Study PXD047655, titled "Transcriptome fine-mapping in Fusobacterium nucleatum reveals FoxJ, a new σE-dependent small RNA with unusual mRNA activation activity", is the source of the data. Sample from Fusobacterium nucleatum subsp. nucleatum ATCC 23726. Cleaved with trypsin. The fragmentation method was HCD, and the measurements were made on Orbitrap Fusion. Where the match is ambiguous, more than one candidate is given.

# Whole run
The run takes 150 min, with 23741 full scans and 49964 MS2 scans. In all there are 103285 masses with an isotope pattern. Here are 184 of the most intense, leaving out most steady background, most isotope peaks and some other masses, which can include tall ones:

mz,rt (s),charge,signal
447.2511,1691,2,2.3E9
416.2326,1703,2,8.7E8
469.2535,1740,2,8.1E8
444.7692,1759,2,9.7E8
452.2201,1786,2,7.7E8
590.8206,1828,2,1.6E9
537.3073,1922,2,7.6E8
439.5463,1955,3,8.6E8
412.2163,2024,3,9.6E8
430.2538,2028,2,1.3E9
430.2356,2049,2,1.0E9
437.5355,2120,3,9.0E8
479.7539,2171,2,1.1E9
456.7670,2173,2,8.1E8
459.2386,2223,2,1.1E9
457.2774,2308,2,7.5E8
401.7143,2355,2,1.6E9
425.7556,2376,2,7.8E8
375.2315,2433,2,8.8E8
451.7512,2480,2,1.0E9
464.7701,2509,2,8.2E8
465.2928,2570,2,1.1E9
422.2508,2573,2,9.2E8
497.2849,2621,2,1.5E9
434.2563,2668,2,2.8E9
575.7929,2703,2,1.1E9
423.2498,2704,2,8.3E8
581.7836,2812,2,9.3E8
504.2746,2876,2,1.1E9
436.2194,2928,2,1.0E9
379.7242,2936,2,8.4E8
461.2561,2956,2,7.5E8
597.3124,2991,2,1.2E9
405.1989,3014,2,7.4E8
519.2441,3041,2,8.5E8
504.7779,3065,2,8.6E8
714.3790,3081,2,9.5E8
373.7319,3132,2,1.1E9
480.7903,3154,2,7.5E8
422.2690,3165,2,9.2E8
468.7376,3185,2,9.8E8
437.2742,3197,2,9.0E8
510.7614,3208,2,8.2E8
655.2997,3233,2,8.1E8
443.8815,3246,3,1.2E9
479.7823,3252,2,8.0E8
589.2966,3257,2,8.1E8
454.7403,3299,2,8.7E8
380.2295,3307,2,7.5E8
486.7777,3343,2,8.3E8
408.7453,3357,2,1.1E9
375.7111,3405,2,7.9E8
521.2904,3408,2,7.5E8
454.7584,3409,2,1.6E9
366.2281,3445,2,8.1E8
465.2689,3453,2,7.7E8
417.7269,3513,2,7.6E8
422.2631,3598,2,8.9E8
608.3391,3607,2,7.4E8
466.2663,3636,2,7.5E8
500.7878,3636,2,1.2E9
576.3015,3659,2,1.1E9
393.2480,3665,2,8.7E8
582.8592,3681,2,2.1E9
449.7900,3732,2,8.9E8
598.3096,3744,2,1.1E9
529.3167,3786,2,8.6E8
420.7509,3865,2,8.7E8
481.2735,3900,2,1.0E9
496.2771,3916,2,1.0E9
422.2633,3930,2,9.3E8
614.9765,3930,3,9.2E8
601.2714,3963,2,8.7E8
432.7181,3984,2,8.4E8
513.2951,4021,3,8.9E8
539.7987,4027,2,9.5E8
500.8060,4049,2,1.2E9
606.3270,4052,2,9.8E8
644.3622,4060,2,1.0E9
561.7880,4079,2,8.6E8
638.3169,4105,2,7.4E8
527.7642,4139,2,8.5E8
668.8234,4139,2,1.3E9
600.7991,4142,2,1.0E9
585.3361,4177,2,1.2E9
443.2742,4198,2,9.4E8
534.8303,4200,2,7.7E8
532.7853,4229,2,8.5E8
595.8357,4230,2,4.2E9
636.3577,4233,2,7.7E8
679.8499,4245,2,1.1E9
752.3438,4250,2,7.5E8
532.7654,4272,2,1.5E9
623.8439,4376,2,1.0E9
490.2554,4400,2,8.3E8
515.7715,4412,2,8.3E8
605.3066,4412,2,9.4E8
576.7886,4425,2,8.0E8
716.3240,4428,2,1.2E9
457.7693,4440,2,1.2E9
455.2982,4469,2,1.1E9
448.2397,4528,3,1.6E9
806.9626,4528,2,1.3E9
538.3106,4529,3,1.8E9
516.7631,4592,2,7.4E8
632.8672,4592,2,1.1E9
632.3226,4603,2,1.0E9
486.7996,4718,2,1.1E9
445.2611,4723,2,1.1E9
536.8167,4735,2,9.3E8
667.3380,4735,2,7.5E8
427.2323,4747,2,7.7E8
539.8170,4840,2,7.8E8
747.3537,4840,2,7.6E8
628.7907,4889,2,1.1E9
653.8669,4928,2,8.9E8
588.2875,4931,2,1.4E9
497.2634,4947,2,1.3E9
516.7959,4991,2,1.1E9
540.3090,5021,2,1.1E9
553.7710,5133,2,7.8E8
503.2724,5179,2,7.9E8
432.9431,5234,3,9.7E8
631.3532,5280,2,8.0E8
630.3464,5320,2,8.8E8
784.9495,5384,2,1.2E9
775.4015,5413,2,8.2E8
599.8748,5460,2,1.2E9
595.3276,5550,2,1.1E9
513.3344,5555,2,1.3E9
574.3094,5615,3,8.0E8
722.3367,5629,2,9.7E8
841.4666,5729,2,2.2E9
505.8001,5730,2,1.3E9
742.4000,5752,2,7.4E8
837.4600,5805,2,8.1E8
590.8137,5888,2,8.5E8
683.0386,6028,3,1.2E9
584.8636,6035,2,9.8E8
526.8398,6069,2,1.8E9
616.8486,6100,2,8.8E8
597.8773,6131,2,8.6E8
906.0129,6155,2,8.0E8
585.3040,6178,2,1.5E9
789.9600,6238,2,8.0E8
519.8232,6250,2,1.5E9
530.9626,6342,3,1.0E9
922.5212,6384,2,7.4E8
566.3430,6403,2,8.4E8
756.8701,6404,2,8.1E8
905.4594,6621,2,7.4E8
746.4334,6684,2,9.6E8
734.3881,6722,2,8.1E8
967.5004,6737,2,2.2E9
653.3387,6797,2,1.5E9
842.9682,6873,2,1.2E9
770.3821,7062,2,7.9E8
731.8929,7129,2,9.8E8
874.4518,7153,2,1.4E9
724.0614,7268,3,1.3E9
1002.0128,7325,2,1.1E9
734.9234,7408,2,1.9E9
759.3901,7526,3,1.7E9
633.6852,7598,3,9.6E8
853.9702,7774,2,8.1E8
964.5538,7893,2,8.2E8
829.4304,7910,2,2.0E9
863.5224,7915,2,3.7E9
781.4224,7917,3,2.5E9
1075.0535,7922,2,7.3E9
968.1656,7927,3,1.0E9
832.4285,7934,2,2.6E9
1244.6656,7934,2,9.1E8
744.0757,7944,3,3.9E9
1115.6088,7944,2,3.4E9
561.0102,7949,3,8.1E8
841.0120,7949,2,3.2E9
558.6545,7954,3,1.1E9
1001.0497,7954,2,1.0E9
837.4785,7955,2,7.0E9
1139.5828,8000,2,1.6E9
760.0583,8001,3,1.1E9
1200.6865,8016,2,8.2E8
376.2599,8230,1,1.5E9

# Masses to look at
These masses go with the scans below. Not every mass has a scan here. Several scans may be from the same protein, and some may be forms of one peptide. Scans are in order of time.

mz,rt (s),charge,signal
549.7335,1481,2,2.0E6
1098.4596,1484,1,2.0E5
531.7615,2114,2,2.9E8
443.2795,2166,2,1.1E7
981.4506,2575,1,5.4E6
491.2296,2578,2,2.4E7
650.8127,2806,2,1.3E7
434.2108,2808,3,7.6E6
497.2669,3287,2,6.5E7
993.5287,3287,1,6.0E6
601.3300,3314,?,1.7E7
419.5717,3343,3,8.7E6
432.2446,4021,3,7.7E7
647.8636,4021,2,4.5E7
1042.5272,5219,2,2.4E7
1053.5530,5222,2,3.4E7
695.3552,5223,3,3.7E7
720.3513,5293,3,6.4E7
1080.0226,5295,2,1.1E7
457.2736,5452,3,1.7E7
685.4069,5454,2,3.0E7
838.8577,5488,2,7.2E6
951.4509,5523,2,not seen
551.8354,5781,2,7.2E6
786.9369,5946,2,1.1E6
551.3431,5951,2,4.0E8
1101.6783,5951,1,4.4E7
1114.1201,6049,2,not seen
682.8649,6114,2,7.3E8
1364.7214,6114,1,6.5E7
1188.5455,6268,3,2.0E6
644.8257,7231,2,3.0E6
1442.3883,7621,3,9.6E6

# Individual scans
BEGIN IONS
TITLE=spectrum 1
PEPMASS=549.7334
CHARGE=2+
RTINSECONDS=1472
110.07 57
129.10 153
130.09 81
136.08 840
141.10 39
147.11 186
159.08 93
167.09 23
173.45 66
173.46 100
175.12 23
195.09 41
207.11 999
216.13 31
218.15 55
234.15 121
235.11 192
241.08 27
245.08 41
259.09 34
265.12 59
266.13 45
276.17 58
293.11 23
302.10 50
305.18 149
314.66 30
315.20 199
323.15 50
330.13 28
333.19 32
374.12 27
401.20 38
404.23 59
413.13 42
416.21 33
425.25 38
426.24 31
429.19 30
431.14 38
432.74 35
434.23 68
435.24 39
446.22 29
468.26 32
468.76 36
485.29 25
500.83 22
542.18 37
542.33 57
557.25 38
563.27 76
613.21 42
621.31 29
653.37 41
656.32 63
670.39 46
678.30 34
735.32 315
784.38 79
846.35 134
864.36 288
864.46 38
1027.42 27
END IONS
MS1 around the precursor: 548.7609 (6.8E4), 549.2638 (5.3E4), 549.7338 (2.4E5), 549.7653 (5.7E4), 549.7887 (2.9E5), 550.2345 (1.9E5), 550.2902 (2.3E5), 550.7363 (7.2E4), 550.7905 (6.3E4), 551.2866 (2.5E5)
Identified fragments:
  147.11 y1
  234.15 y2
  305.18 y3
  434.23 y4
  563.27 y5
  678.30 y6
  735.32 y7
  864.36 y8
  1027.42 y9
  235.11 b2
  129.10 y1-H2O
  130.09 y1-NH3
  216.13 y2-H2O
  416.21 y4-H2O
  846.35 y8-H2O
  207.11 a2
  159.08 internal-AS
  241.08 internal-EE-H2O
  245.08 internal-DE
  259.09 internal-EE
  265.12 internal-YE-CO
  293.11 internal-YE
  302.10 internal-EGD
  330.13 internal-EEA
  374.12 internal-DEE
  431.14 internal-EGDE
  136.08 Y immonium
Proposed peptides: {"AYEGDEEASK": 0.99}
From: RNA polymerase sigma factor SigA (rpoD, D5RBS4)
Likely co-fragmented peptide: YAGHQVQPAK, charge 2, m/z 549.79; its peaks: y2 218.15, y3 315.20, b4 429.19, y5 542.33, b5 557.25, b6 656.32, y6 670.39, b7 784.38

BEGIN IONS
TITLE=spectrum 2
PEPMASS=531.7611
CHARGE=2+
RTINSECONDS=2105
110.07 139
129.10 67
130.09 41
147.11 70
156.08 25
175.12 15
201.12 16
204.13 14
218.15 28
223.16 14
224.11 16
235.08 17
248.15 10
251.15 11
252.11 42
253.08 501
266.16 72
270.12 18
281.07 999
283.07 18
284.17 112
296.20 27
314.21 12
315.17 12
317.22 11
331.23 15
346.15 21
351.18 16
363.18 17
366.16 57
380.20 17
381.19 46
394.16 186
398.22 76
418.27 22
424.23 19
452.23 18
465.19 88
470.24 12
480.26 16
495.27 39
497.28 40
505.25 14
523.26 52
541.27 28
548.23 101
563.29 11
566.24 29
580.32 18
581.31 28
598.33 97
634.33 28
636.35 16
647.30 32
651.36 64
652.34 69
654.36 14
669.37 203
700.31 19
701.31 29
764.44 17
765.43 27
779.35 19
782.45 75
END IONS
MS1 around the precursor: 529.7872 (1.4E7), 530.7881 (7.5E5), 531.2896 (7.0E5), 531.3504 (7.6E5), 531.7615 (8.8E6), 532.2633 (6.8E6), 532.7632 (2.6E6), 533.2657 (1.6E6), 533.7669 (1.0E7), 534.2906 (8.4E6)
Identified fragments:
  147.11 y1
  284.17 y2
  398.22 y3
  497.28 y4
  598.33 y5
  669.37 y6
  782.45 y7
  281.07 b2
  394.16 b3
  465.19 b4
  566.24 b5
  779.35 b7
  129.10 y1-H2O
  130.09 y1-NH3
  266.16 y2-H2O
  380.20 y3-H2O
  381.19 y3-NH3
  480.26 y4-NH3
  580.32 y5-H2O
  581.31 y5-NH3
  651.36 y6-H2O
  652.34 y6-NH3
  764.44 y7-H2O
  765.43 y7-NH3
  548.23 b5-H2O
  647.30 b6-H2O
  253.08 a2
  366.16 a3
  201.12 internal-TV
  223.16 internal-HI-CO
  224.11 internal-NH-CO
  251.15 internal-HI
  252.11 internal-NH
  315.17 internal-TVN
  351.18 internal-VNH
  452.23 internal-TVNH
  110.07 H immonium
Proposed peptides: {"C(+39.99)HIATVNHK": 0.70}
From: Uncharacterized protein (HMPREF0397_0641, D5RBQ6), if the peptide is right

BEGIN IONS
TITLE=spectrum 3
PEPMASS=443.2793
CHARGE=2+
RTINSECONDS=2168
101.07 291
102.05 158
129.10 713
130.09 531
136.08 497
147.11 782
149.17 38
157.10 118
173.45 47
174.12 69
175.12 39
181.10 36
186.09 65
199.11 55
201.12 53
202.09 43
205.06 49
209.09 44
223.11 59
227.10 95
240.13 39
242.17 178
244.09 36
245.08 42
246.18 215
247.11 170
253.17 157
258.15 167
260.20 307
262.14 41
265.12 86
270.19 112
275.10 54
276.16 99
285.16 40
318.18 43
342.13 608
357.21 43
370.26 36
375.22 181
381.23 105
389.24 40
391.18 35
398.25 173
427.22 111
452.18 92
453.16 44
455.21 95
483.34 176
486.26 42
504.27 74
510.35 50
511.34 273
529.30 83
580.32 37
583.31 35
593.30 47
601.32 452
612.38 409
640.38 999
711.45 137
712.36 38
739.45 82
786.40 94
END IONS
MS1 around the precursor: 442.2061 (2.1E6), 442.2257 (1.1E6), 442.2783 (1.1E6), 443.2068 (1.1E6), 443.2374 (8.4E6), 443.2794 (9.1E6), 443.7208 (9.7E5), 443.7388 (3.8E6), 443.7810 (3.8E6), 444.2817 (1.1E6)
Identified fragments:
  147.11 y1
  246.18 y2
  375.22 y3
  270.19 b2
  398.25 b3
  511.34 b4
  640.38 b5
  739.45 b6
  129.10 y1-H2O
  130.09 y1-NH3
  357.21 y3-H2O
  253.17 b2-NH3
  381.23 b3-NH3
  370.26 a3
  483.34 a4
  612.38 a5
  711.45 a6
  101.07 Q immonium
  102.05 E immonium
Proposed peptides: {"IRQIEVK": 0.98}
From: RNA polymerase sigma factor SigA (rpoD, D5RBS4)
Likely co-fragmented peptide: VGQPEDLK, charge 2, m/z 443.24; its peaks: b2 157.10, y2 260.20, b3 285.16, y4 504.27, y5 601.32, y7 786.40

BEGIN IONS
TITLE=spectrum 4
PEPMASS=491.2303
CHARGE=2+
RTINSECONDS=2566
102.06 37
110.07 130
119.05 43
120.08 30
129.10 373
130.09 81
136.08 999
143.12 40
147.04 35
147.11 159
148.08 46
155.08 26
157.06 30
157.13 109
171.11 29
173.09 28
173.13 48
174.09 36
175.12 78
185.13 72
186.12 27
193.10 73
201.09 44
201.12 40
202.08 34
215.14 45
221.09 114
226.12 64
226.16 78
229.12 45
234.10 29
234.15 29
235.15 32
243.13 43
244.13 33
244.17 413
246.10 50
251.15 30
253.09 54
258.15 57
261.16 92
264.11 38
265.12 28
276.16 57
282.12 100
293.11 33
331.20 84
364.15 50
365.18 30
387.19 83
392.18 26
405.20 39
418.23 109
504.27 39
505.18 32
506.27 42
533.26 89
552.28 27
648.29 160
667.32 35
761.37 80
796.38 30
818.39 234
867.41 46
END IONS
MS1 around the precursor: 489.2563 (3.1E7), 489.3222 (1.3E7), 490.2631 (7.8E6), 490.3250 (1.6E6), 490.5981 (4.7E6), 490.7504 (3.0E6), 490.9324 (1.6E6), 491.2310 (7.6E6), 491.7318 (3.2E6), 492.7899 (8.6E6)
Identified fragments:
  147.11 y1
  244.17 y2
  331.20 y3
  418.23 y4
  533.26 y5
  648.29 y6
  761.37 y7
  818.39 y8
  221.09 b2
  129.10 y1-H2O
  130.09 y1-NH3
  226.16 y2-H2O
  193.10 a2
  143.12 internal-GL-CO
  171.11 internal-GL
  201.12 internal-LD-CO
  229.12 internal-LD
  136.08 Y immonium
Proposed peptides: {"YGLDDSSPK": 0.99}
From: RNA polymerase sigma factor SigA (rpoD, D5RBS4)
Likely co-fragmented peptide: IAEYVEEK, charge 2, m/z 490.75; its peaks: b2 185.13, y2 276.16, y3 405.20, y4 504.27, y6 796.38, y7 867.41

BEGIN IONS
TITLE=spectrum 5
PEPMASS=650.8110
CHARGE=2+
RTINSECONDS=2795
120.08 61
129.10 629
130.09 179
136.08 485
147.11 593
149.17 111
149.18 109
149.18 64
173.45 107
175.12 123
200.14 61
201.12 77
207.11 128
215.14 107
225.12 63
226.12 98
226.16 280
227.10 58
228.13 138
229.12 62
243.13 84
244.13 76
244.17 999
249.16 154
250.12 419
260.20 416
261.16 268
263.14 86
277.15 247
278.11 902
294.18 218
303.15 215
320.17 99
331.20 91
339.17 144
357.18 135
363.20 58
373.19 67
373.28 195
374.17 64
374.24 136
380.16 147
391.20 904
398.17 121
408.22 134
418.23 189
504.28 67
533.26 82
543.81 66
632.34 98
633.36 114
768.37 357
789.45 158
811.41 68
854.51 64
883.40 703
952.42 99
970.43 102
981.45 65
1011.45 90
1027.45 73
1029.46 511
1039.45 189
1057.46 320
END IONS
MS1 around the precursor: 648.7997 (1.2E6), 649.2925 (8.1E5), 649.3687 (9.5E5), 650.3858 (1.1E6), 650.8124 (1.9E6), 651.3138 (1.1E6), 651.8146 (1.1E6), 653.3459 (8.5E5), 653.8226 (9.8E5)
Against scan 4, this peptide measures about 319.16 Da heavier. Shared peaks include that scan's y1, y2, y3, y4 and y5.
Identified fragments:
  147.11 y1
  244.17 y2
  331.20 y3
  418.23 y4
  533.26 y5
  981.45 y9
  320.17 b2
  768.37 b6
  883.40 b7
  970.43 b8
  1057.46 b9
  129.10 y1-H2O
  130.09 y1-NH3
  226.16 y2-H2O
  303.15 b2-NH3
  952.42 b8-H2O
  1039.45 b9-H2O
  1029.46 a9
  136.08 Y immonium
Proposed peptides: {"YRYGLDDSSPK": 0.99}
From: RNA polymerase sigma factor SigA (rpoD, D5RBS4)

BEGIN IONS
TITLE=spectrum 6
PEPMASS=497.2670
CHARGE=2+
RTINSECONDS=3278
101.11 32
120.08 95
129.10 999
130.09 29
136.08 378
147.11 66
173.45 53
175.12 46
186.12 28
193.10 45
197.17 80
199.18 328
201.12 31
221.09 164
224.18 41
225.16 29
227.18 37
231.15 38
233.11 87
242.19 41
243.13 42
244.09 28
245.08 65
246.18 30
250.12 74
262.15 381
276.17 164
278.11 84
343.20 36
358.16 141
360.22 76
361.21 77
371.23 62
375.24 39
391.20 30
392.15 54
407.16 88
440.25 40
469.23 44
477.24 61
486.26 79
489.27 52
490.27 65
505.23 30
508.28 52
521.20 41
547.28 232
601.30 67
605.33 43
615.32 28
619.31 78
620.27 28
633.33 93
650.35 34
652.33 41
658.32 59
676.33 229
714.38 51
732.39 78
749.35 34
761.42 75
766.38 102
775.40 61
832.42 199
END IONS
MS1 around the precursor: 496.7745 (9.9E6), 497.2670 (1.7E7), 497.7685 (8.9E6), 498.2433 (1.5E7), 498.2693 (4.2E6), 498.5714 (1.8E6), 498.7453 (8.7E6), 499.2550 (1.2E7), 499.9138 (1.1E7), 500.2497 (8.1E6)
Identified fragments:
  233.11 y2
  361.21 y3
  508.28 y4
  242.19 b2
  371.23 b3
  486.26 b4
  633.33 b5
  761.42 b6
  343.20 y3-H2O
  490.27 y4-H2O
  224.18 b2-H2O
  225.16 b2-NH3
  469.23 b4-NH3
  615.32 b5-H2O
  101.11 a1
  605.33 a5
  120.08 F immonium
Proposed peptides: {"KLEDFKVD": 0.99}
From: RNA polymerase sigma factor SigA (rpoD, D5RBS4)
Likely co-fragmented peptide: YGVEGLDSR, charge 2, m/z 498.24; its peaks: y1 175.12, b2 221.09, y2 262.15, y5 547.28, b6 619.31, y6 676.33, y7 775.40, y8 832.42

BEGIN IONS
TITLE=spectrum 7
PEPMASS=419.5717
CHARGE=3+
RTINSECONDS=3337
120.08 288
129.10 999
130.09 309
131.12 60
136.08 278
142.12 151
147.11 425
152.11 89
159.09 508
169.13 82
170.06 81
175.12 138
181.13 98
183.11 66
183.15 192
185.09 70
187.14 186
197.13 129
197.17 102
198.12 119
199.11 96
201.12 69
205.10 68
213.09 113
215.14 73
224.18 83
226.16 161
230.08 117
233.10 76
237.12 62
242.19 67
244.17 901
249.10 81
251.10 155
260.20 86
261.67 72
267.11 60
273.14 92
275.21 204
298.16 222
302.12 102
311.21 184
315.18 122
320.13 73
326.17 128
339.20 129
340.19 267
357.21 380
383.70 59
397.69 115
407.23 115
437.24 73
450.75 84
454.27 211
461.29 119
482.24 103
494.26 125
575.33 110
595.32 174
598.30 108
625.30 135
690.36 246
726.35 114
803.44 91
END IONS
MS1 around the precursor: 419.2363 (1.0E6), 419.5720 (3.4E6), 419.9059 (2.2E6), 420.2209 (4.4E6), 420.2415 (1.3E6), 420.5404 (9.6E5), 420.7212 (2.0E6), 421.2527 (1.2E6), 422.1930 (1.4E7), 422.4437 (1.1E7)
Identified fragments:
  147.11 y1
  275.21 y2
  461.29 y3
  575.33 y4
  690.36 y5
  803.44 y6
  450.75 y7^2
  242.19 b2
  357.21 b3
  454.27 b4
  129.10 y1-H2O
  130.09 y1-NH3
  224.18 b2-H2O
  339.20 b3-H2O
  340.19 b3-NH3
  437.24 b4-NH3
  326.17 internal-LDP
  159.09 W immonium
Proposed peptides: {"KLDPIDNWKK": 0.99}
From: Uncharacterized protein (HMPREF0397_0366, D5RAY1)

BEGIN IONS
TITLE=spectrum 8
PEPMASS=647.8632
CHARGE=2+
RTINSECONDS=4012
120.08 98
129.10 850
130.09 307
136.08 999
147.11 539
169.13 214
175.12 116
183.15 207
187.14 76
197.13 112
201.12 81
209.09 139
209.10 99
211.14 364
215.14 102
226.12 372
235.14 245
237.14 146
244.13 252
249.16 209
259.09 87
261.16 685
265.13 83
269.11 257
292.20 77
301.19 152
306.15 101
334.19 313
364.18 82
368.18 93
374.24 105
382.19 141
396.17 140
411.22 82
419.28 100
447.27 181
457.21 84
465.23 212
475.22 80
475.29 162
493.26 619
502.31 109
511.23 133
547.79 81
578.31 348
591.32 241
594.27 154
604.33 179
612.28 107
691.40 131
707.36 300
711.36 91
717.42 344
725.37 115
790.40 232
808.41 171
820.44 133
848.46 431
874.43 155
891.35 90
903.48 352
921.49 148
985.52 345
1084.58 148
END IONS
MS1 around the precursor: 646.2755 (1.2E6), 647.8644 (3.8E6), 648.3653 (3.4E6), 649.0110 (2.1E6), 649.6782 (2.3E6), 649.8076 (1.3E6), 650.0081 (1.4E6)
Identified fragments:
  147.11 y1
  261.16 y2
  374.24 y3
  475.29 y4
  604.33 y5
  717.42 y6
  848.46 y7
  985.52 y8
  493.26 y8^2
  1084.58 y9
  591.32 y10^2
  211.14 b2
  447.27 b4
  578.31 b5
  691.40 b6
  820.44 b7
  921.49 b8
  129.10 y1-H2O
  130.09 y1-NH3
  244.13 y2-NH3
  292.20 b3-H2O
  903.48 b8-H2O
  183.15 a2
  419.28 a4
  169.13 internal-PV-CO
  187.14 internal-TI-CO
  197.13 internal-PV
  215.14 internal-TI
  237.14 internal-VH
  269.11 internal-HM
  334.19 internal-PVH
  368.18 internal-VHM
  382.19 internal-HMI
  465.23 internal-PVHM
  475.22 internal-MIET
  511.23 internal-HMIE
  707.36 internal-PVHMIE
Proposed peptides: {"IPVHMIETINK": 0.99}
From: RNA polymerase sigma factor SigA (rpoD, D5RBS4)

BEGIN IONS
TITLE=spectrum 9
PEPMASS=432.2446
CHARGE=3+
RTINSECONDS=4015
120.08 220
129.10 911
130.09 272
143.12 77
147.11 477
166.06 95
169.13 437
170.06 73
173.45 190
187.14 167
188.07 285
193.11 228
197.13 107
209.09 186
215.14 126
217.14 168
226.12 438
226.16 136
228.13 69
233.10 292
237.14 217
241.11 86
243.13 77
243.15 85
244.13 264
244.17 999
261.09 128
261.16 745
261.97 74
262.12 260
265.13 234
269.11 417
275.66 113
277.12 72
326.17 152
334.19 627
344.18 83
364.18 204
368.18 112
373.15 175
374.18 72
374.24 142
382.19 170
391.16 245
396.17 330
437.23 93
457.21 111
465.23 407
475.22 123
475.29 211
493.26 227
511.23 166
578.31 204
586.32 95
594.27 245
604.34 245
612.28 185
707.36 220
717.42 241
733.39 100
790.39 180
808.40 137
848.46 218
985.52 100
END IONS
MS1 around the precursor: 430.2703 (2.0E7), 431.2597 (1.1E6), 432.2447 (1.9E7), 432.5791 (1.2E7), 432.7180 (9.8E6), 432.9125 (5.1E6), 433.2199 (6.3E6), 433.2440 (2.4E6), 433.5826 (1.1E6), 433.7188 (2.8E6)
Same neutral mass as scan 8, in a different charge state and at about the same time. Recurring here: scan 8's y1, y2, y3, y4, y6, y7, y8 and y8^2.
Identified fragments:
  147.11 y1
  261.16 y2
  374.24 y3
  475.29 y4
  717.42 y6
  848.46 y7
  985.52 y8
  493.26 y8^2
  578.31 b5
  129.10 y1-H2O
  130.09 y1-NH3
  243.15 y2-H2O
  244.13 y2-NH3
  586.32 y5-H2O
  326.17 internal-IET-H2O
  334.19 internal-PVH
  344.18 internal-IET
  368.18 internal-VHM
  374.18 internal-MIE
  382.19 internal-HMI
  465.23 internal-PVHM
  475.22 internal-MIET
  511.23 internal-HMIE
  707.36 internal-PVHMIE
Proposed peptides: {"IPVHMIETINK": 0.99}
From: RNA polymerase sigma factor SigA (rpoD, D5RBS4)

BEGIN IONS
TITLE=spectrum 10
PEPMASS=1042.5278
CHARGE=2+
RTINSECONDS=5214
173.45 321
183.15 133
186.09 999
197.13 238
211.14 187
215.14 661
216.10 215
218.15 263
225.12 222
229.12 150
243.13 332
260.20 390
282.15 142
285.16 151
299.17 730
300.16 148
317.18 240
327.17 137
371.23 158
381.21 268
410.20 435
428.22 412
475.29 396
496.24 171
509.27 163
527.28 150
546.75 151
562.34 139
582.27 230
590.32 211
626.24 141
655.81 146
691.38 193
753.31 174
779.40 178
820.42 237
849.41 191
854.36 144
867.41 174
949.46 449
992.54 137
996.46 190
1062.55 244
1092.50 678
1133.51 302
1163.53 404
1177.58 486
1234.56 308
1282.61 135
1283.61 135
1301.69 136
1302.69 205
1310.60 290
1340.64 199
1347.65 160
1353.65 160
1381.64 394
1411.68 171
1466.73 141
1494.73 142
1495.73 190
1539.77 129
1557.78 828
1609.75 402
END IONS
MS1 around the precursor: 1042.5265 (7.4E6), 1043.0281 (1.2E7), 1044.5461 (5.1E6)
Identified fragments:
  218.15 y2
  381.21 y3
  496.24 y4
  867.41 y7
  996.46 y8
  1133.51 y9
  1234.56 y10
  1347.65 y11
  1557.78 y13
  779.40 y13^2
  243.13 b2
  300.16 b3
  428.22 b4
  527.28 b5
  1539.77 y13-H2O
  820.42 y14-NH3^2
  225.12 b2-H2O
  282.15 b3-H2O
  410.20 b4-H2O
  509.27 b5-H2O
  215.14 a2
  285.16 internal-GQV
  299.17 internal-IGQ
  562.34 internal-PLLTH
  691.38 internal-PLLTHE
Proposed peptides: {"EIGQVPLLTHEEEIDYAK": 0.95, "EIGQVPLLTHDEEIEYAK": 0.05}
From: RNA polymerase sigma factor SigA (rpoD, D5RBS4)

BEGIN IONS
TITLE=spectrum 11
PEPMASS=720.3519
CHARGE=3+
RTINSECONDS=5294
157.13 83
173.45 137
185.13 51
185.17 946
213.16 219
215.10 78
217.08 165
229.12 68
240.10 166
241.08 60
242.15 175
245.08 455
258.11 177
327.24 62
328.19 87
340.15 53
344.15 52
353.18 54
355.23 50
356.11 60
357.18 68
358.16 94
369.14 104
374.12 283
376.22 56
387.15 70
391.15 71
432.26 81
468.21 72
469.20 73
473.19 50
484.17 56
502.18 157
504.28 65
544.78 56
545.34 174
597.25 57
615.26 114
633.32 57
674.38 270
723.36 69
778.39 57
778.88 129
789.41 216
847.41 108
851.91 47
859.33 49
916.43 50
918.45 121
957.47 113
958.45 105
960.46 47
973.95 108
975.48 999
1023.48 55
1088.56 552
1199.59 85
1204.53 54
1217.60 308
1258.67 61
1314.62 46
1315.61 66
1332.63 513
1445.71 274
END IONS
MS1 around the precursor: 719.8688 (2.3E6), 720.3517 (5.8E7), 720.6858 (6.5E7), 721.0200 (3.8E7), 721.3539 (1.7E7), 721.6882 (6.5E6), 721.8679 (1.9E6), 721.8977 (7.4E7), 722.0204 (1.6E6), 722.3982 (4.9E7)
Identified fragments:
  432.26 y3
  545.34 y4
  674.38 y5
  789.41 y6
  918.45 y7
  975.48 y8
  1088.56 y9
  544.78 y9^2
  1217.60 y10
  1332.63 y11
  1445.71 y12
  723.36 y12^2
  851.91 y14^2
  916.43 y15^2
  973.95 y16^2
  1023.48 y17^2
  213.16 b2
  328.19 b3
  957.47 y8-H2O
  958.45 y8-NH3
  1199.59 y10-H2O
  1314.62 y11-H2O
  1315.61 y11-NH3
  778.39 y13-H2O^2
  778.88 y13-NH3^2
  185.17 a2
  215.10 internal-VD
  217.08 internal-DE-CO
  229.12 internal-LD
  240.10 internal-EQ-H2O
  242.15 internal-QL
  245.08 internal-DE
  258.11 internal-EQ
  340.15 internal-LDE-H2O
  344.15 internal-VDE
  356.11 internal-DEE-H2O
  357.18 internal-QLD
  358.16 internal-LDE
  369.14 internal-EEQ-H2O
  374.12 internal-DEE
  387.15 internal-EEQ
  473.19 internal-VDEE
  502.18 internal-DEEQ
Proposed peptides: {"IVDEEQLDELGEDELREK": 0.99}
From: RNA polymerase sigma factor SigA (rpoD, D5RBS4)

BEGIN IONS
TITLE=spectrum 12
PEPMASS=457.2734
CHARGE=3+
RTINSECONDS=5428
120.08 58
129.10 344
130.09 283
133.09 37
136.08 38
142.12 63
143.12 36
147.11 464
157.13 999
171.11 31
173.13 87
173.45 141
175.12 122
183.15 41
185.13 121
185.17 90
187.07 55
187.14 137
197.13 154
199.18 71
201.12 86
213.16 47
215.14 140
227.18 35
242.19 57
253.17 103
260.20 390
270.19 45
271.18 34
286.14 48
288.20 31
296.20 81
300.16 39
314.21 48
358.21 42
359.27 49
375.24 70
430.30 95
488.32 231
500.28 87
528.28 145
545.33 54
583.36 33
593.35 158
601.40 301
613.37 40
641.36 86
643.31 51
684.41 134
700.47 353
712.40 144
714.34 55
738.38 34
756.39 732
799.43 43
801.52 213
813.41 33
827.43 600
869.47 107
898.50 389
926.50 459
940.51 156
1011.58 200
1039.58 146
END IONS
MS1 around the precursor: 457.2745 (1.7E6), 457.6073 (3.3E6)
Identified fragments:
  147.11 y1
  260.20 y2
  359.27 y3
  430.30 y4
  545.33 y5
  593.35 y10^2
  185.13 b2
  583.36 b5
  712.40 b6
  940.51 b8
  129.10 y1-H2O
  130.09 y1-NH3
  242.19 y2-H2O
  157.13 a2
  684.41 a6
  286.14 internal-DAV
  300.16 internal-LDA
  528.28 internal-LREE
Proposed peptides: {"AILREELDAVLK": 0.99}
From: RNA polymerase sigma factor SigA (rpoD, D5RBS4)
Likely co-fragmented peptide: ITVIISLR, charge 2, m/z 457.81; its peaks: y1 175.12, b2 215.14, y2 288.20, b3 314.21, y3 375.24, y4 488.32, y5 601.40, y6 700.47, y7 801.52

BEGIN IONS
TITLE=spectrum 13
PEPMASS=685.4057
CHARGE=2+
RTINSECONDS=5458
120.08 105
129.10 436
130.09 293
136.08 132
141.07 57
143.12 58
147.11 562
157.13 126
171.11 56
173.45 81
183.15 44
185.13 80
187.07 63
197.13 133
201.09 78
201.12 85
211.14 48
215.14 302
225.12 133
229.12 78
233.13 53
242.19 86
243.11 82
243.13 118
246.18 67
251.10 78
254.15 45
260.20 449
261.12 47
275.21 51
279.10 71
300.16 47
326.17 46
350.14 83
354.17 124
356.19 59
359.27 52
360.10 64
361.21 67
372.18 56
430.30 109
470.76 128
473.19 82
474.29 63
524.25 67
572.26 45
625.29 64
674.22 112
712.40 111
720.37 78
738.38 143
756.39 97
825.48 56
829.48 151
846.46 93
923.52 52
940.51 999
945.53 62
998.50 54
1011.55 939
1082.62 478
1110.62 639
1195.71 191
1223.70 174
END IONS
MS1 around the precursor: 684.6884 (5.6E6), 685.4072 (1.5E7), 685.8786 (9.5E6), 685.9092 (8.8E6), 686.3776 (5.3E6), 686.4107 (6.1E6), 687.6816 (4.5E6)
The same neutral mass as scan 12, at another charge. The peaks in common include that scan's b2, b6, b8, y1, y2, y3 and y4.
Identified fragments:
  147.11 y1
  260.20 y2
  359.27 y3
  430.30 y4
  185.13 b2
  712.40 b6
  825.48 b7
  940.51 b8
  470.76 b8^2
  1011.55 b9
  1110.62 b10
  1223.70 b11
  129.10 y1-H2O
  130.09 y1-NH3
  242.19 y2-H2O
  157.13 a2
  1082.62 a10
  1195.71 a11
  143.12 internal-AV-CO
  171.11 internal-AV
  187.07 internal-DA
  201.12 internal-LD-CO
  215.14 internal-EL-CO
  225.12 internal-EL-H2O
  229.12 internal-LD
  243.13 internal-EL
  300.16 internal-LDA
  354.17 internal-EEL-H2O
  372.18 internal-EEL
Proposed peptides: {"AILREELDAVLK": 0.99}
From: RNA polymerase sigma factor SigA (rpoD, D5RBS4)

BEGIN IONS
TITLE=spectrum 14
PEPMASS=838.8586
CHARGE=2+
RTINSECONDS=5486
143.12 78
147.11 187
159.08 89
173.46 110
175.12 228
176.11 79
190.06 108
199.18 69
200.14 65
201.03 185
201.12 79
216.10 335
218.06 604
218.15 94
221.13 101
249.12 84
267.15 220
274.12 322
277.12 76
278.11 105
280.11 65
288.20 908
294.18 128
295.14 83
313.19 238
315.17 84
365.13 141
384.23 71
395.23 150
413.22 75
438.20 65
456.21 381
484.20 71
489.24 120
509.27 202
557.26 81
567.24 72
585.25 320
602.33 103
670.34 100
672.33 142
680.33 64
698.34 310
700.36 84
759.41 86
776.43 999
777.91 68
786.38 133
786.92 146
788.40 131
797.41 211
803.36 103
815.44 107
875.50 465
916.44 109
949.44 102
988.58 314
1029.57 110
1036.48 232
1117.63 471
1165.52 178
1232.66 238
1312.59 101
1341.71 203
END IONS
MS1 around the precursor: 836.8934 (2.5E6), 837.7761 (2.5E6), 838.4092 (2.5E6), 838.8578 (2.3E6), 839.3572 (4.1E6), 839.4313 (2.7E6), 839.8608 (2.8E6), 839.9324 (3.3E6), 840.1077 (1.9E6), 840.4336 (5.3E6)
Identified fragments: no ion series assigned
Proposed peptides: no reliable match

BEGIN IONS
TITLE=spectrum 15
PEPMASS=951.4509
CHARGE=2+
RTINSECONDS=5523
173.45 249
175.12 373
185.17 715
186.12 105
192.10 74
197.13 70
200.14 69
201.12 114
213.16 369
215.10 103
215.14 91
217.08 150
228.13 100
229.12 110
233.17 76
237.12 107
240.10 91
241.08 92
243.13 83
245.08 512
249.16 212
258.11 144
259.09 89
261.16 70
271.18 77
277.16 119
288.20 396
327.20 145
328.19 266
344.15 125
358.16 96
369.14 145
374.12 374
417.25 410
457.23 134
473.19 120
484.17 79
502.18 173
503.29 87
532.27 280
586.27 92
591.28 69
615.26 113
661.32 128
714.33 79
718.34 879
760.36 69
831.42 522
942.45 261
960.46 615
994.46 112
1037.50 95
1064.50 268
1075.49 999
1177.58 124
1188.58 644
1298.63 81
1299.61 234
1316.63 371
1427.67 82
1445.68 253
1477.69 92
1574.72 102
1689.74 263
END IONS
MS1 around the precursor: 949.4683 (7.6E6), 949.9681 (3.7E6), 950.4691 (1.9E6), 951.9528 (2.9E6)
Against scan 11, the neutral mass is about 257.15 Da lighter. Recurring here: scan 11's b2 and b3. Moved by the same mass: scan 11's y4 to 288.20 (y2 here), y5 to 417.25 (y3 here), y6 to 532.27 (y4 here), y7 to 661.32 (y5 here), y8 to 718.34 (y6 here).
Identified fragments:
  175.12 y1
  288.20 y2
  417.25 y3
  532.27 y4
  661.32 y5
  718.34 y6
  831.42 y7
  960.46 y8
  1075.49 y9
  1188.58 y10
  1316.63 y11
  1445.68 y12
  1574.72 y13
  1689.74 y14
  213.16 b2
  328.19 b3
  457.23 b4
  586.27 b5
  714.33 b6
  271.18 y2-NH3
  1298.63 y11-H2O
  1299.61 y11-NH3
  1427.67 y12-H2O
  185.17 a2
  201.12 internal-LD-CO
  215.10 internal-VD
  215.14 internal-EL-CO
  217.08 internal-DE-CO
  229.12 internal-LD
  240.10 internal-EQ-H2O
  241.08 internal-EE-H2O
  243.13 internal-EL
  245.08 internal-DE
  258.11 internal-EQ
  259.09 internal-EE
  344.15 internal-VDE
  358.16 internal-LDE
  374.12 internal-DEE
  473.19 internal-VDEE
  502.18 internal-DEEQ
Proposed peptides: {"IVDEEQLDELGEDELR": 0.99}
From: RNA polymerase sigma factor SigA (rpoD, D5RBS4)

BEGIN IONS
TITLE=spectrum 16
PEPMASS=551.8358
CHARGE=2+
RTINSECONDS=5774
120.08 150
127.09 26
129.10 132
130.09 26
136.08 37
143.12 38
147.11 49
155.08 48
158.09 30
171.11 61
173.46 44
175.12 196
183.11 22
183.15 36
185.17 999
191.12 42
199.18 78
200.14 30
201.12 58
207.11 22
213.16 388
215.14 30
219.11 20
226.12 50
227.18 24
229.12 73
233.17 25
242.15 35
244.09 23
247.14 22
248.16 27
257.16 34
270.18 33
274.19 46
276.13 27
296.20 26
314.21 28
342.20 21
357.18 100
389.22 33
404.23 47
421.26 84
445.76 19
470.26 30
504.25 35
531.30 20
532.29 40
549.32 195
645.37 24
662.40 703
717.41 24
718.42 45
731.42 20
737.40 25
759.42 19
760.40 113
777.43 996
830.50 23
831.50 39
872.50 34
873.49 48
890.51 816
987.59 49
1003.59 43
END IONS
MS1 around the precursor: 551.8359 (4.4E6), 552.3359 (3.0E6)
Identified fragments:
  175.12 y1
  274.19 y2
  421.26 y3
  549.32 y4
  662.40 y5
  777.43 y6
  389.22 y6^2
  890.51 y7
  445.76 y7^2
  1003.59 y8
  213.16 b2
  158.09 y1-NH3
  257.16 y2-NH3
  404.23 y3-NH3
  531.30 y4-H2O
  532.29 y4-NH3
  645.37 y5-NH3
  760.40 y6-NH3
  873.49 y7-NH3
  185.17 a2
  199.18 internal-II-CO
  201.12 internal-IN(+0.98)-CO
  227.18 internal-II
  229.12 internal-IN(+0.98)
  242.15 internal-LQ
  247.14 internal-FV
  276.13 internal-QF
  342.20 internal-IIN(+0.98)
  357.18 internal-N(+0.98)LQ
  470.26 internal-IN(+0.98)LQ
  504.25 internal-N(+0.98)LQF
  120.08 F immonium
Proposed peptides: {"VIIN(+0.98)LQFVR": 0.99}
From: Uncharacterized protein (HMPREF0397_0641, D5RBQ6)

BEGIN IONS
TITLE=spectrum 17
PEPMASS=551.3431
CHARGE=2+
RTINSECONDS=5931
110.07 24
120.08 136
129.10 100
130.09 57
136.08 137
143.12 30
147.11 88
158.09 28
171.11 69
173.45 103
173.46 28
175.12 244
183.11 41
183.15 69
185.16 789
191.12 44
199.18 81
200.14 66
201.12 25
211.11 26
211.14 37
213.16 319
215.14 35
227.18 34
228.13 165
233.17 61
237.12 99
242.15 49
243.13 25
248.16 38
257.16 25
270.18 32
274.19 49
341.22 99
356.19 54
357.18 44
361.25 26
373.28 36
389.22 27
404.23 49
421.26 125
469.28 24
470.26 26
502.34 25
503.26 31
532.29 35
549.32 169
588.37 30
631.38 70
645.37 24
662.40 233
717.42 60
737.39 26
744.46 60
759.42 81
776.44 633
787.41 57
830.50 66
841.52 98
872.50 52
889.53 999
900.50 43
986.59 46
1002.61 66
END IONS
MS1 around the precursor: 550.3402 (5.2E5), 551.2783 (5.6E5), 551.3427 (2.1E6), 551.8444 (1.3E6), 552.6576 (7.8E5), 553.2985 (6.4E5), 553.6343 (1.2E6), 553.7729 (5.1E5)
Relative to scan 16, this peptide measures about 0.99 Da lighter. The peaks in common include scan 16's b2, y1, y2, y3, y4 and y5. Moved by the same mass: scan 16's y6 to 776.44, y7 to 889.53, y8 to 1002.61.
Identified fragments:
  175.12 y1
  274.19 y2
  421.26 y3
  549.32 y4
  662.40 y5
  776.44 y6
  889.53 y7
  1002.61 y8
  213.16 b2
  158.09 y1-NH3
  257.16 y2-NH3
  404.23 y3-NH3
  532.29 y4-NH3
  645.37 y5-NH3
  759.42 y6-NH3
  872.50 y7-NH3
  185.16 a2
  199.18 internal-II-CO
  200.14 internal-IN-CO
  227.18 internal-II
  228.13 internal-IN
  242.15 internal-LQ
  341.22 internal-IIN
  356.19 internal-NLQ
  389.22 internal-LQF
  469.28 internal-INLQ
  503.26 internal-NLQF
  120.08 F immonium
Proposed peptides: {"VIINLQFVR": 0.99}
From: Uncharacterized protein (HMPREF0397_0641, D5RBQ6)

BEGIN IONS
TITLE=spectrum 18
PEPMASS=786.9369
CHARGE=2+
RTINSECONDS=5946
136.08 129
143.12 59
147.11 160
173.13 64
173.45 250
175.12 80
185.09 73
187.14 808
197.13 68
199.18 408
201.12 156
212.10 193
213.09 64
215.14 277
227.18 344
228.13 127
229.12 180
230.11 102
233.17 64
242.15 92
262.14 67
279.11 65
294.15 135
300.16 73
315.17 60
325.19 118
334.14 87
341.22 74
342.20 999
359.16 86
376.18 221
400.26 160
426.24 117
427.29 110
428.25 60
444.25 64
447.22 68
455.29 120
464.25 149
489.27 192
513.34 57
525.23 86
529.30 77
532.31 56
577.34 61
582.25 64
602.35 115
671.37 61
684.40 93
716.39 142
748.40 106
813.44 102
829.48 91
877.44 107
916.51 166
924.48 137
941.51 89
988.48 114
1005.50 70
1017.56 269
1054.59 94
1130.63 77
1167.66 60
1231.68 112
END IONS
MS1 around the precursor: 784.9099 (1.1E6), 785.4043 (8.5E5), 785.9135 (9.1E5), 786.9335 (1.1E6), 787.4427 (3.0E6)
Identified fragments:
  147.11 y1
  294.15 y2
  464.25 y4
  577.34 y5
  748.40 y7
  877.44 y8
  1005.50 y9
  1231.68 y11
  227.18 b2
  342.20 b3
  455.29 b4
  400.26 y4-CH4SO
  447.22 y4-NH3
  513.34 y5-CH4SO
  684.40 y7-CH4SO
  813.44 y8-CH4SO
  941.51 y9-CH4SO
  988.48 y9-NH3
  1054.59 y10-CH4SO
  199.18 a2
  427.29 a4
Proposed peptides: {"LLDLIQEGNIGLM(+15.99)K": 0.99}
From: RNA polymerase sigma factor SigA (rpoD, D5RBS4)
Likely co-fragmented peptide: TIQTLTSLNLLNDK, charge 2, m/z 787.44; its peaks: b2 215.14, y2 262.14, y3 376.18, b4 444.25, y4 489.27, y5 602.35, y6 716.39, y7 829.48, y8 916.51, y9 1017.56

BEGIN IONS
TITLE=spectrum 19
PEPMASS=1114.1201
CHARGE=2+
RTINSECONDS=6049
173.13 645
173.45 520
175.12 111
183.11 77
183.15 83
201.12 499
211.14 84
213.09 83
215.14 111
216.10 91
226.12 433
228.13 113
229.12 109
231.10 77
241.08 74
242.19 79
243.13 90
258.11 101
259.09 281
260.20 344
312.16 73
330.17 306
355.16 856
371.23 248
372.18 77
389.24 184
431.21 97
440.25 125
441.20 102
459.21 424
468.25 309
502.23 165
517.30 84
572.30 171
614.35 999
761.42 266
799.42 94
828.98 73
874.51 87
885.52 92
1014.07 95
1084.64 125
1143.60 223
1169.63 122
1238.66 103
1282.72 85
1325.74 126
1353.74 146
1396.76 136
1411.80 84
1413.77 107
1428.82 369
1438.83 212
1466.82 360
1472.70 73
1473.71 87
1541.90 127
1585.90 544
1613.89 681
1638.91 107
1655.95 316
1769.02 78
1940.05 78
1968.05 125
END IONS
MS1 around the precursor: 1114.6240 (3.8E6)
Identified fragments:
  260.20 y2
  389.24 y3
  517.30 y4
  614.35 y5
  761.42 y6
  874.51 y7
  1084.64 y9
  1428.82 y12
  1541.90 y13
  1655.95 y14
  1769.02 y15
  1014.07 y17^2
  201.12 b2
  330.17 b3
  459.21 b4
  572.30 b5
  799.42 b7
  1143.60 b10
  1353.74 b12
  1466.82 b13
  1613.89 b14
  1968.05 b17
  242.19 y2-H2O
  371.23 y3-H2O
  1411.80 y12-NH3
  183.11 b2-H2O
  312.16 b3-H2O
  441.20 b4-H2O
  173.13 a2
  431.21 a4
  1325.74 a12
  1438.83 a13
  1585.90 a14
  1940.05 a17
  183.15 internal-PI-CO
  211.14 internal-PI
  215.14 internal-EI-CO
  226.12 internal-PQ
  228.13 internal-IN
  229.12 internal-VE
  231.10 internal-EE-CO
  241.08 internal-EE-H2O
  243.13 internal-EI
  258.11 internal-QE
  259.09 internal-EE
  355.16 internal-PQE
  372.18 internal-EEI
  468.25 internal-PQEI
  502.23 internal-FPQE
Proposed peptides: {"TVEEINLSTRPILFPQEIK": 0.99}
From: Uncharacterized protein (HMPREF0397_0366, D5RAY1)

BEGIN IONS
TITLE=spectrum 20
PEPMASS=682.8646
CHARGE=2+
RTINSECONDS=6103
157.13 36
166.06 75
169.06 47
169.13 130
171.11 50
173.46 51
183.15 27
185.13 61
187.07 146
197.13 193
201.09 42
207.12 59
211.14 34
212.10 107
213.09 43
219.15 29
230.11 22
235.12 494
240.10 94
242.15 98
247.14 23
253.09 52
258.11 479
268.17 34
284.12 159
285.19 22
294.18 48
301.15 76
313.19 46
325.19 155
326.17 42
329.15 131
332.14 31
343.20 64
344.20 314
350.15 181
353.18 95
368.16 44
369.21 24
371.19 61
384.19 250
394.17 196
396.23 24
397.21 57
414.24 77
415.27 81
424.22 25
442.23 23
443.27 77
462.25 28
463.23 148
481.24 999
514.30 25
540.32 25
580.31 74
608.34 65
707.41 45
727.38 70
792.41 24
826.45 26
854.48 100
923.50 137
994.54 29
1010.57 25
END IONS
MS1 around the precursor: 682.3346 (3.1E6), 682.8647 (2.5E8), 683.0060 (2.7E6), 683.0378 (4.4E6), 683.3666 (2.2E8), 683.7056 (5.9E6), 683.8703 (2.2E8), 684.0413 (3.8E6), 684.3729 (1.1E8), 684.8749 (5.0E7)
Identified fragments:
  384.19 y3
  481.24 y4
  580.31 y5
  727.38 y6
  826.45 y7
  923.50 y8
  462.25 y8^2
  994.54 y9
  187.07 b2
  258.11 b3
  371.19 b4
  442.23 b5
  463.23 y4-H2O
  169.06 b2-H2O
  240.10 b3-H2O
  353.18 b4-H2O
  424.22 b5-H2O
  230.11 a3
  343.20 a4
  414.24 a5
  157.13 internal-AL-CO
  169.13 internal-PV-CO
  185.13 internal-AL
  197.13 internal-PV
  207.12 internal-PH-CO
  219.15 internal-VF-CO
  235.12 internal-PH
  242.15 internal-GAL
  247.14 internal-VF
  253.09 internal-HD
  268.17 internal-APV
  313.19 internal-GALA
  344.20 internal-PVF
  350.15 internal-PHD
  443.27 internal-PVFV
  540.32 internal-PVFVP
Proposed peptides: {"EGALAPVFVPHDL": 0.99}
From: Uncharacterized protein (HMPREF0397_0641, D5RBQ6)

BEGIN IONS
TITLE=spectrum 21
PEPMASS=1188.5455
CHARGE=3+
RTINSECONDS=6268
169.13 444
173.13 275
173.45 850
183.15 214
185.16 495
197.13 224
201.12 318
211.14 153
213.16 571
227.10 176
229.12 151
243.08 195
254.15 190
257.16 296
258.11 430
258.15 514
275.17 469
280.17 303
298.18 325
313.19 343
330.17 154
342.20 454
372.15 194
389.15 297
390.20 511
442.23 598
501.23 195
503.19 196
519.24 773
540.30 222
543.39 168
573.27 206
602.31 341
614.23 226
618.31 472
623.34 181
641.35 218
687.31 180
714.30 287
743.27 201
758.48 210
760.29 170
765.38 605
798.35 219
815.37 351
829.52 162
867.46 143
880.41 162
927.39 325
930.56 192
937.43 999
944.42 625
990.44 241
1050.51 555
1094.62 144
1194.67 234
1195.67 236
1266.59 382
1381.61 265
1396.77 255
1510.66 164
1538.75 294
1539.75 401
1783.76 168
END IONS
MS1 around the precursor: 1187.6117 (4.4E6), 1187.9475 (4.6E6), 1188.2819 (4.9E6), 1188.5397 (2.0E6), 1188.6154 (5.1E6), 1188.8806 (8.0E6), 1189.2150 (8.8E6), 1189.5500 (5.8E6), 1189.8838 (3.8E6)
Identified fragments:
  275.17 y2
  390.20 y3
  519.24 y4
  618.31 y5
  765.38 y6
  880.41 y7
  937.43 y8
  1050.51 y9
  1266.59 y11
  1381.61 y12
  1510.66 y13
  1783.76 y16
  990.44 y18^2
  313.19 b3
  442.23 b4
  573.27 b5
  687.31 b6
  815.37 b7
  944.42 b8
  257.16 y2-H2O
  258.15 y2-NH3
  501.23 y4-H2O
  798.35 b7-NH3
  927.39 b8-NH3
  169.13 internal-PV-CO
  173.13 internal-IS-CO
  183.15 internal-PI-CO
  197.13 internal-PV
  201.12 internal-IS
  211.14 internal-PI
  227.10 internal-EP
  229.12 internal-VE
  254.15 internal-PVG
  258.11 internal-QE
  280.17 internal-PIS-H2O
  298.18 internal-PIS
  330.17 internal-SLE
  372.15 internal-NQE
  389.15 internal-QEM
  503.19 internal-QEMN
  540.30 internal-PISLE
  641.35 internal-PISLET
Proposed peptides: {"AIQEMNQEPISLETPVGSEEDSELGDFVEDQK": 0.99}
From: RNA polymerase sigma factor SigA (rpoD, D5RBS4)
Likely co-fragmented peptide: LVEMQSEGGAAGTVHGSLQAGALTTTYTASQGLLLK, charge 3, m/z 1187.61; its peaks: b2 213.16, b3 342.20, y5 543.39, y7 758.48, y8 829.52, y9 930.56, y11 1194.67, y13 1396.77

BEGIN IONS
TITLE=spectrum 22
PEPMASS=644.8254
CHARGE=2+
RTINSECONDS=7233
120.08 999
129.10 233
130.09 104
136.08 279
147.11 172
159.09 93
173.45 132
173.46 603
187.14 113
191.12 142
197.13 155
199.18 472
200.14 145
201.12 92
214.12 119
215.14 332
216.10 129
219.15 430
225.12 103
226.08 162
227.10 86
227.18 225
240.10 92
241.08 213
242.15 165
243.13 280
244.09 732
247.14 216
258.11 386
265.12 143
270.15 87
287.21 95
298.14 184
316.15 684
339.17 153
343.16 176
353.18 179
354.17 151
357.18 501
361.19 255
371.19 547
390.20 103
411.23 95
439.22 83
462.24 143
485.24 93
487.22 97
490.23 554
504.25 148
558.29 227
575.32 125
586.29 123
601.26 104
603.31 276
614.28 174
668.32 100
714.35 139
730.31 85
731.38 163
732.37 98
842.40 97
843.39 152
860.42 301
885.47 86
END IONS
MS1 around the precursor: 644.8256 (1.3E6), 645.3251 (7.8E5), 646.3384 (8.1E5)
Identified fragments: no ion series assigned
Proposed peptides: unassigned

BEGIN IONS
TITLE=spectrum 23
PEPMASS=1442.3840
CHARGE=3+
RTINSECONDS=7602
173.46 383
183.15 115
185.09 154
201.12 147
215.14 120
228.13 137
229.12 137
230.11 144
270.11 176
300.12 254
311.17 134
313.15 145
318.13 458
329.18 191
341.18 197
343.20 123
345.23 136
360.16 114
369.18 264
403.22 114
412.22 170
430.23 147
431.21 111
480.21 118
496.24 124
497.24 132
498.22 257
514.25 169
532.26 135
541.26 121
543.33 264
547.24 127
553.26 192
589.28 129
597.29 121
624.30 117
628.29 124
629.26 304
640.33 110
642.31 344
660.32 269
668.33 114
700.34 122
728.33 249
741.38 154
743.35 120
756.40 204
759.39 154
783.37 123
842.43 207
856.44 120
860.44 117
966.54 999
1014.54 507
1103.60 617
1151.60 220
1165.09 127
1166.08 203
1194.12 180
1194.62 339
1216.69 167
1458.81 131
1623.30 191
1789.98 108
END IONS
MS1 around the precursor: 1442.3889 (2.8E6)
Identified fragments: no ion series assigned
Proposed peptides: no reliable match

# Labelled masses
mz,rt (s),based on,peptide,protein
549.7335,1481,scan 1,AYEGDEEASK,rpoD
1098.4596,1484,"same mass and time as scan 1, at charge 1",AYEGDEEASK,rpoD
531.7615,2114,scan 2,C(+39.99)HIATVNHK (uncertain),"Uncharacterized protein (D5RBQ6), if the peptide is right"
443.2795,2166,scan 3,IRQIEVK,rpoD
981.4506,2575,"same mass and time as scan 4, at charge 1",YGLDDSSPK,rpoD
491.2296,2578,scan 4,YGLDDSSPK,rpoD
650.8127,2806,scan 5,YRYGLDDSSPK,rpoD
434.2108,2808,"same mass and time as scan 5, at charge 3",YRYGLDDSSPK,rpoD
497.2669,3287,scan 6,KLEDFKVD,rpoD
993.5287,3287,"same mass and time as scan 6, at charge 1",KLEDFKVD,rpoD
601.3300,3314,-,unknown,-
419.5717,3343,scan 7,KLDPIDNWKK,Uncharacterized protein (D5RAY1)
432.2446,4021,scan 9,IPVHMIETINK,rpoD
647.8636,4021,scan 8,IPVHMIETINK,rpoD
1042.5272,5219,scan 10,EIGQVPLLTHEEEIDYAK,rpoD
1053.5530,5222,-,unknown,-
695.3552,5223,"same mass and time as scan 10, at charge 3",EIGQVPLLTHEEEIDYAK,rpoD
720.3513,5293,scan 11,IVDEEQLDELGEDELREK,rpoD
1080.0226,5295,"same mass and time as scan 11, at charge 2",IVDEEQLDELGEDELREK,rpoD
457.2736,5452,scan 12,AILREELDAVLK,rpoD
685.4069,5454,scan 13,AILREELDAVLK,rpoD
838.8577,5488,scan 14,unknown,-
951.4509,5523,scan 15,IVDEEQLDELGEDELR,rpoD
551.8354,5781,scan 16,VIIN(+0.98)LQFVR,Uncharacterized protein (D5RBQ6)
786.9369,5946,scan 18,LLDLIQEGNIGLM(+15.99)K,rpoD
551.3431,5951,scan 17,VIINLQFVR,Uncharacterized protein (D5RBQ6)
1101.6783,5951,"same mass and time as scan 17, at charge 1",VIINLQFVR,Uncharacterized protein (D5RBQ6)
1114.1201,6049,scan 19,TVEEINLSTRPILFPQEIK,Uncharacterized protein (D5RAY1)
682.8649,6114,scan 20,EGALAPVFVPHDL,Uncharacterized protein (D5RBQ6)
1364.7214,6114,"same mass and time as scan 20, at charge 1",EGALAPVFVPHDL,Uncharacterized protein (D5RBQ6)
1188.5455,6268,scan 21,AIQEMNQEPISLETPVGSEEDSELGDFVEDQK,rpoD
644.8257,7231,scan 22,unknown,-
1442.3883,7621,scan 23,unknown,-

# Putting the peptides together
- Scans 1, 3, 4, 5, 6, 8, 9, 10, 11, 12, 13, 15, 18 and 21: 12 peptides of RNA polymerase sigma factor SigA (rpoD, D5RBS4). These scans cover residues 55-72, 154-171, 173-182, 206-219, 257-267, 301-332, 343-354, 366-376, 392-398 and 411-418 of its 418 residues.
- Scans 7 and 19: 2 peptides of Uncharacterized protein (HMPREF0397_0366, D5RAY1). These scans cover residues 102-111 and 121-139 of its 181 residues.
- Scans 16, 17 and 20: 2 peptides of Uncharacterized protein (HMPREF0397_0641, D5RBQ6). These scans cover residues 45-53 and 60-72 of its 72 residues. Scan 2 may belong here too.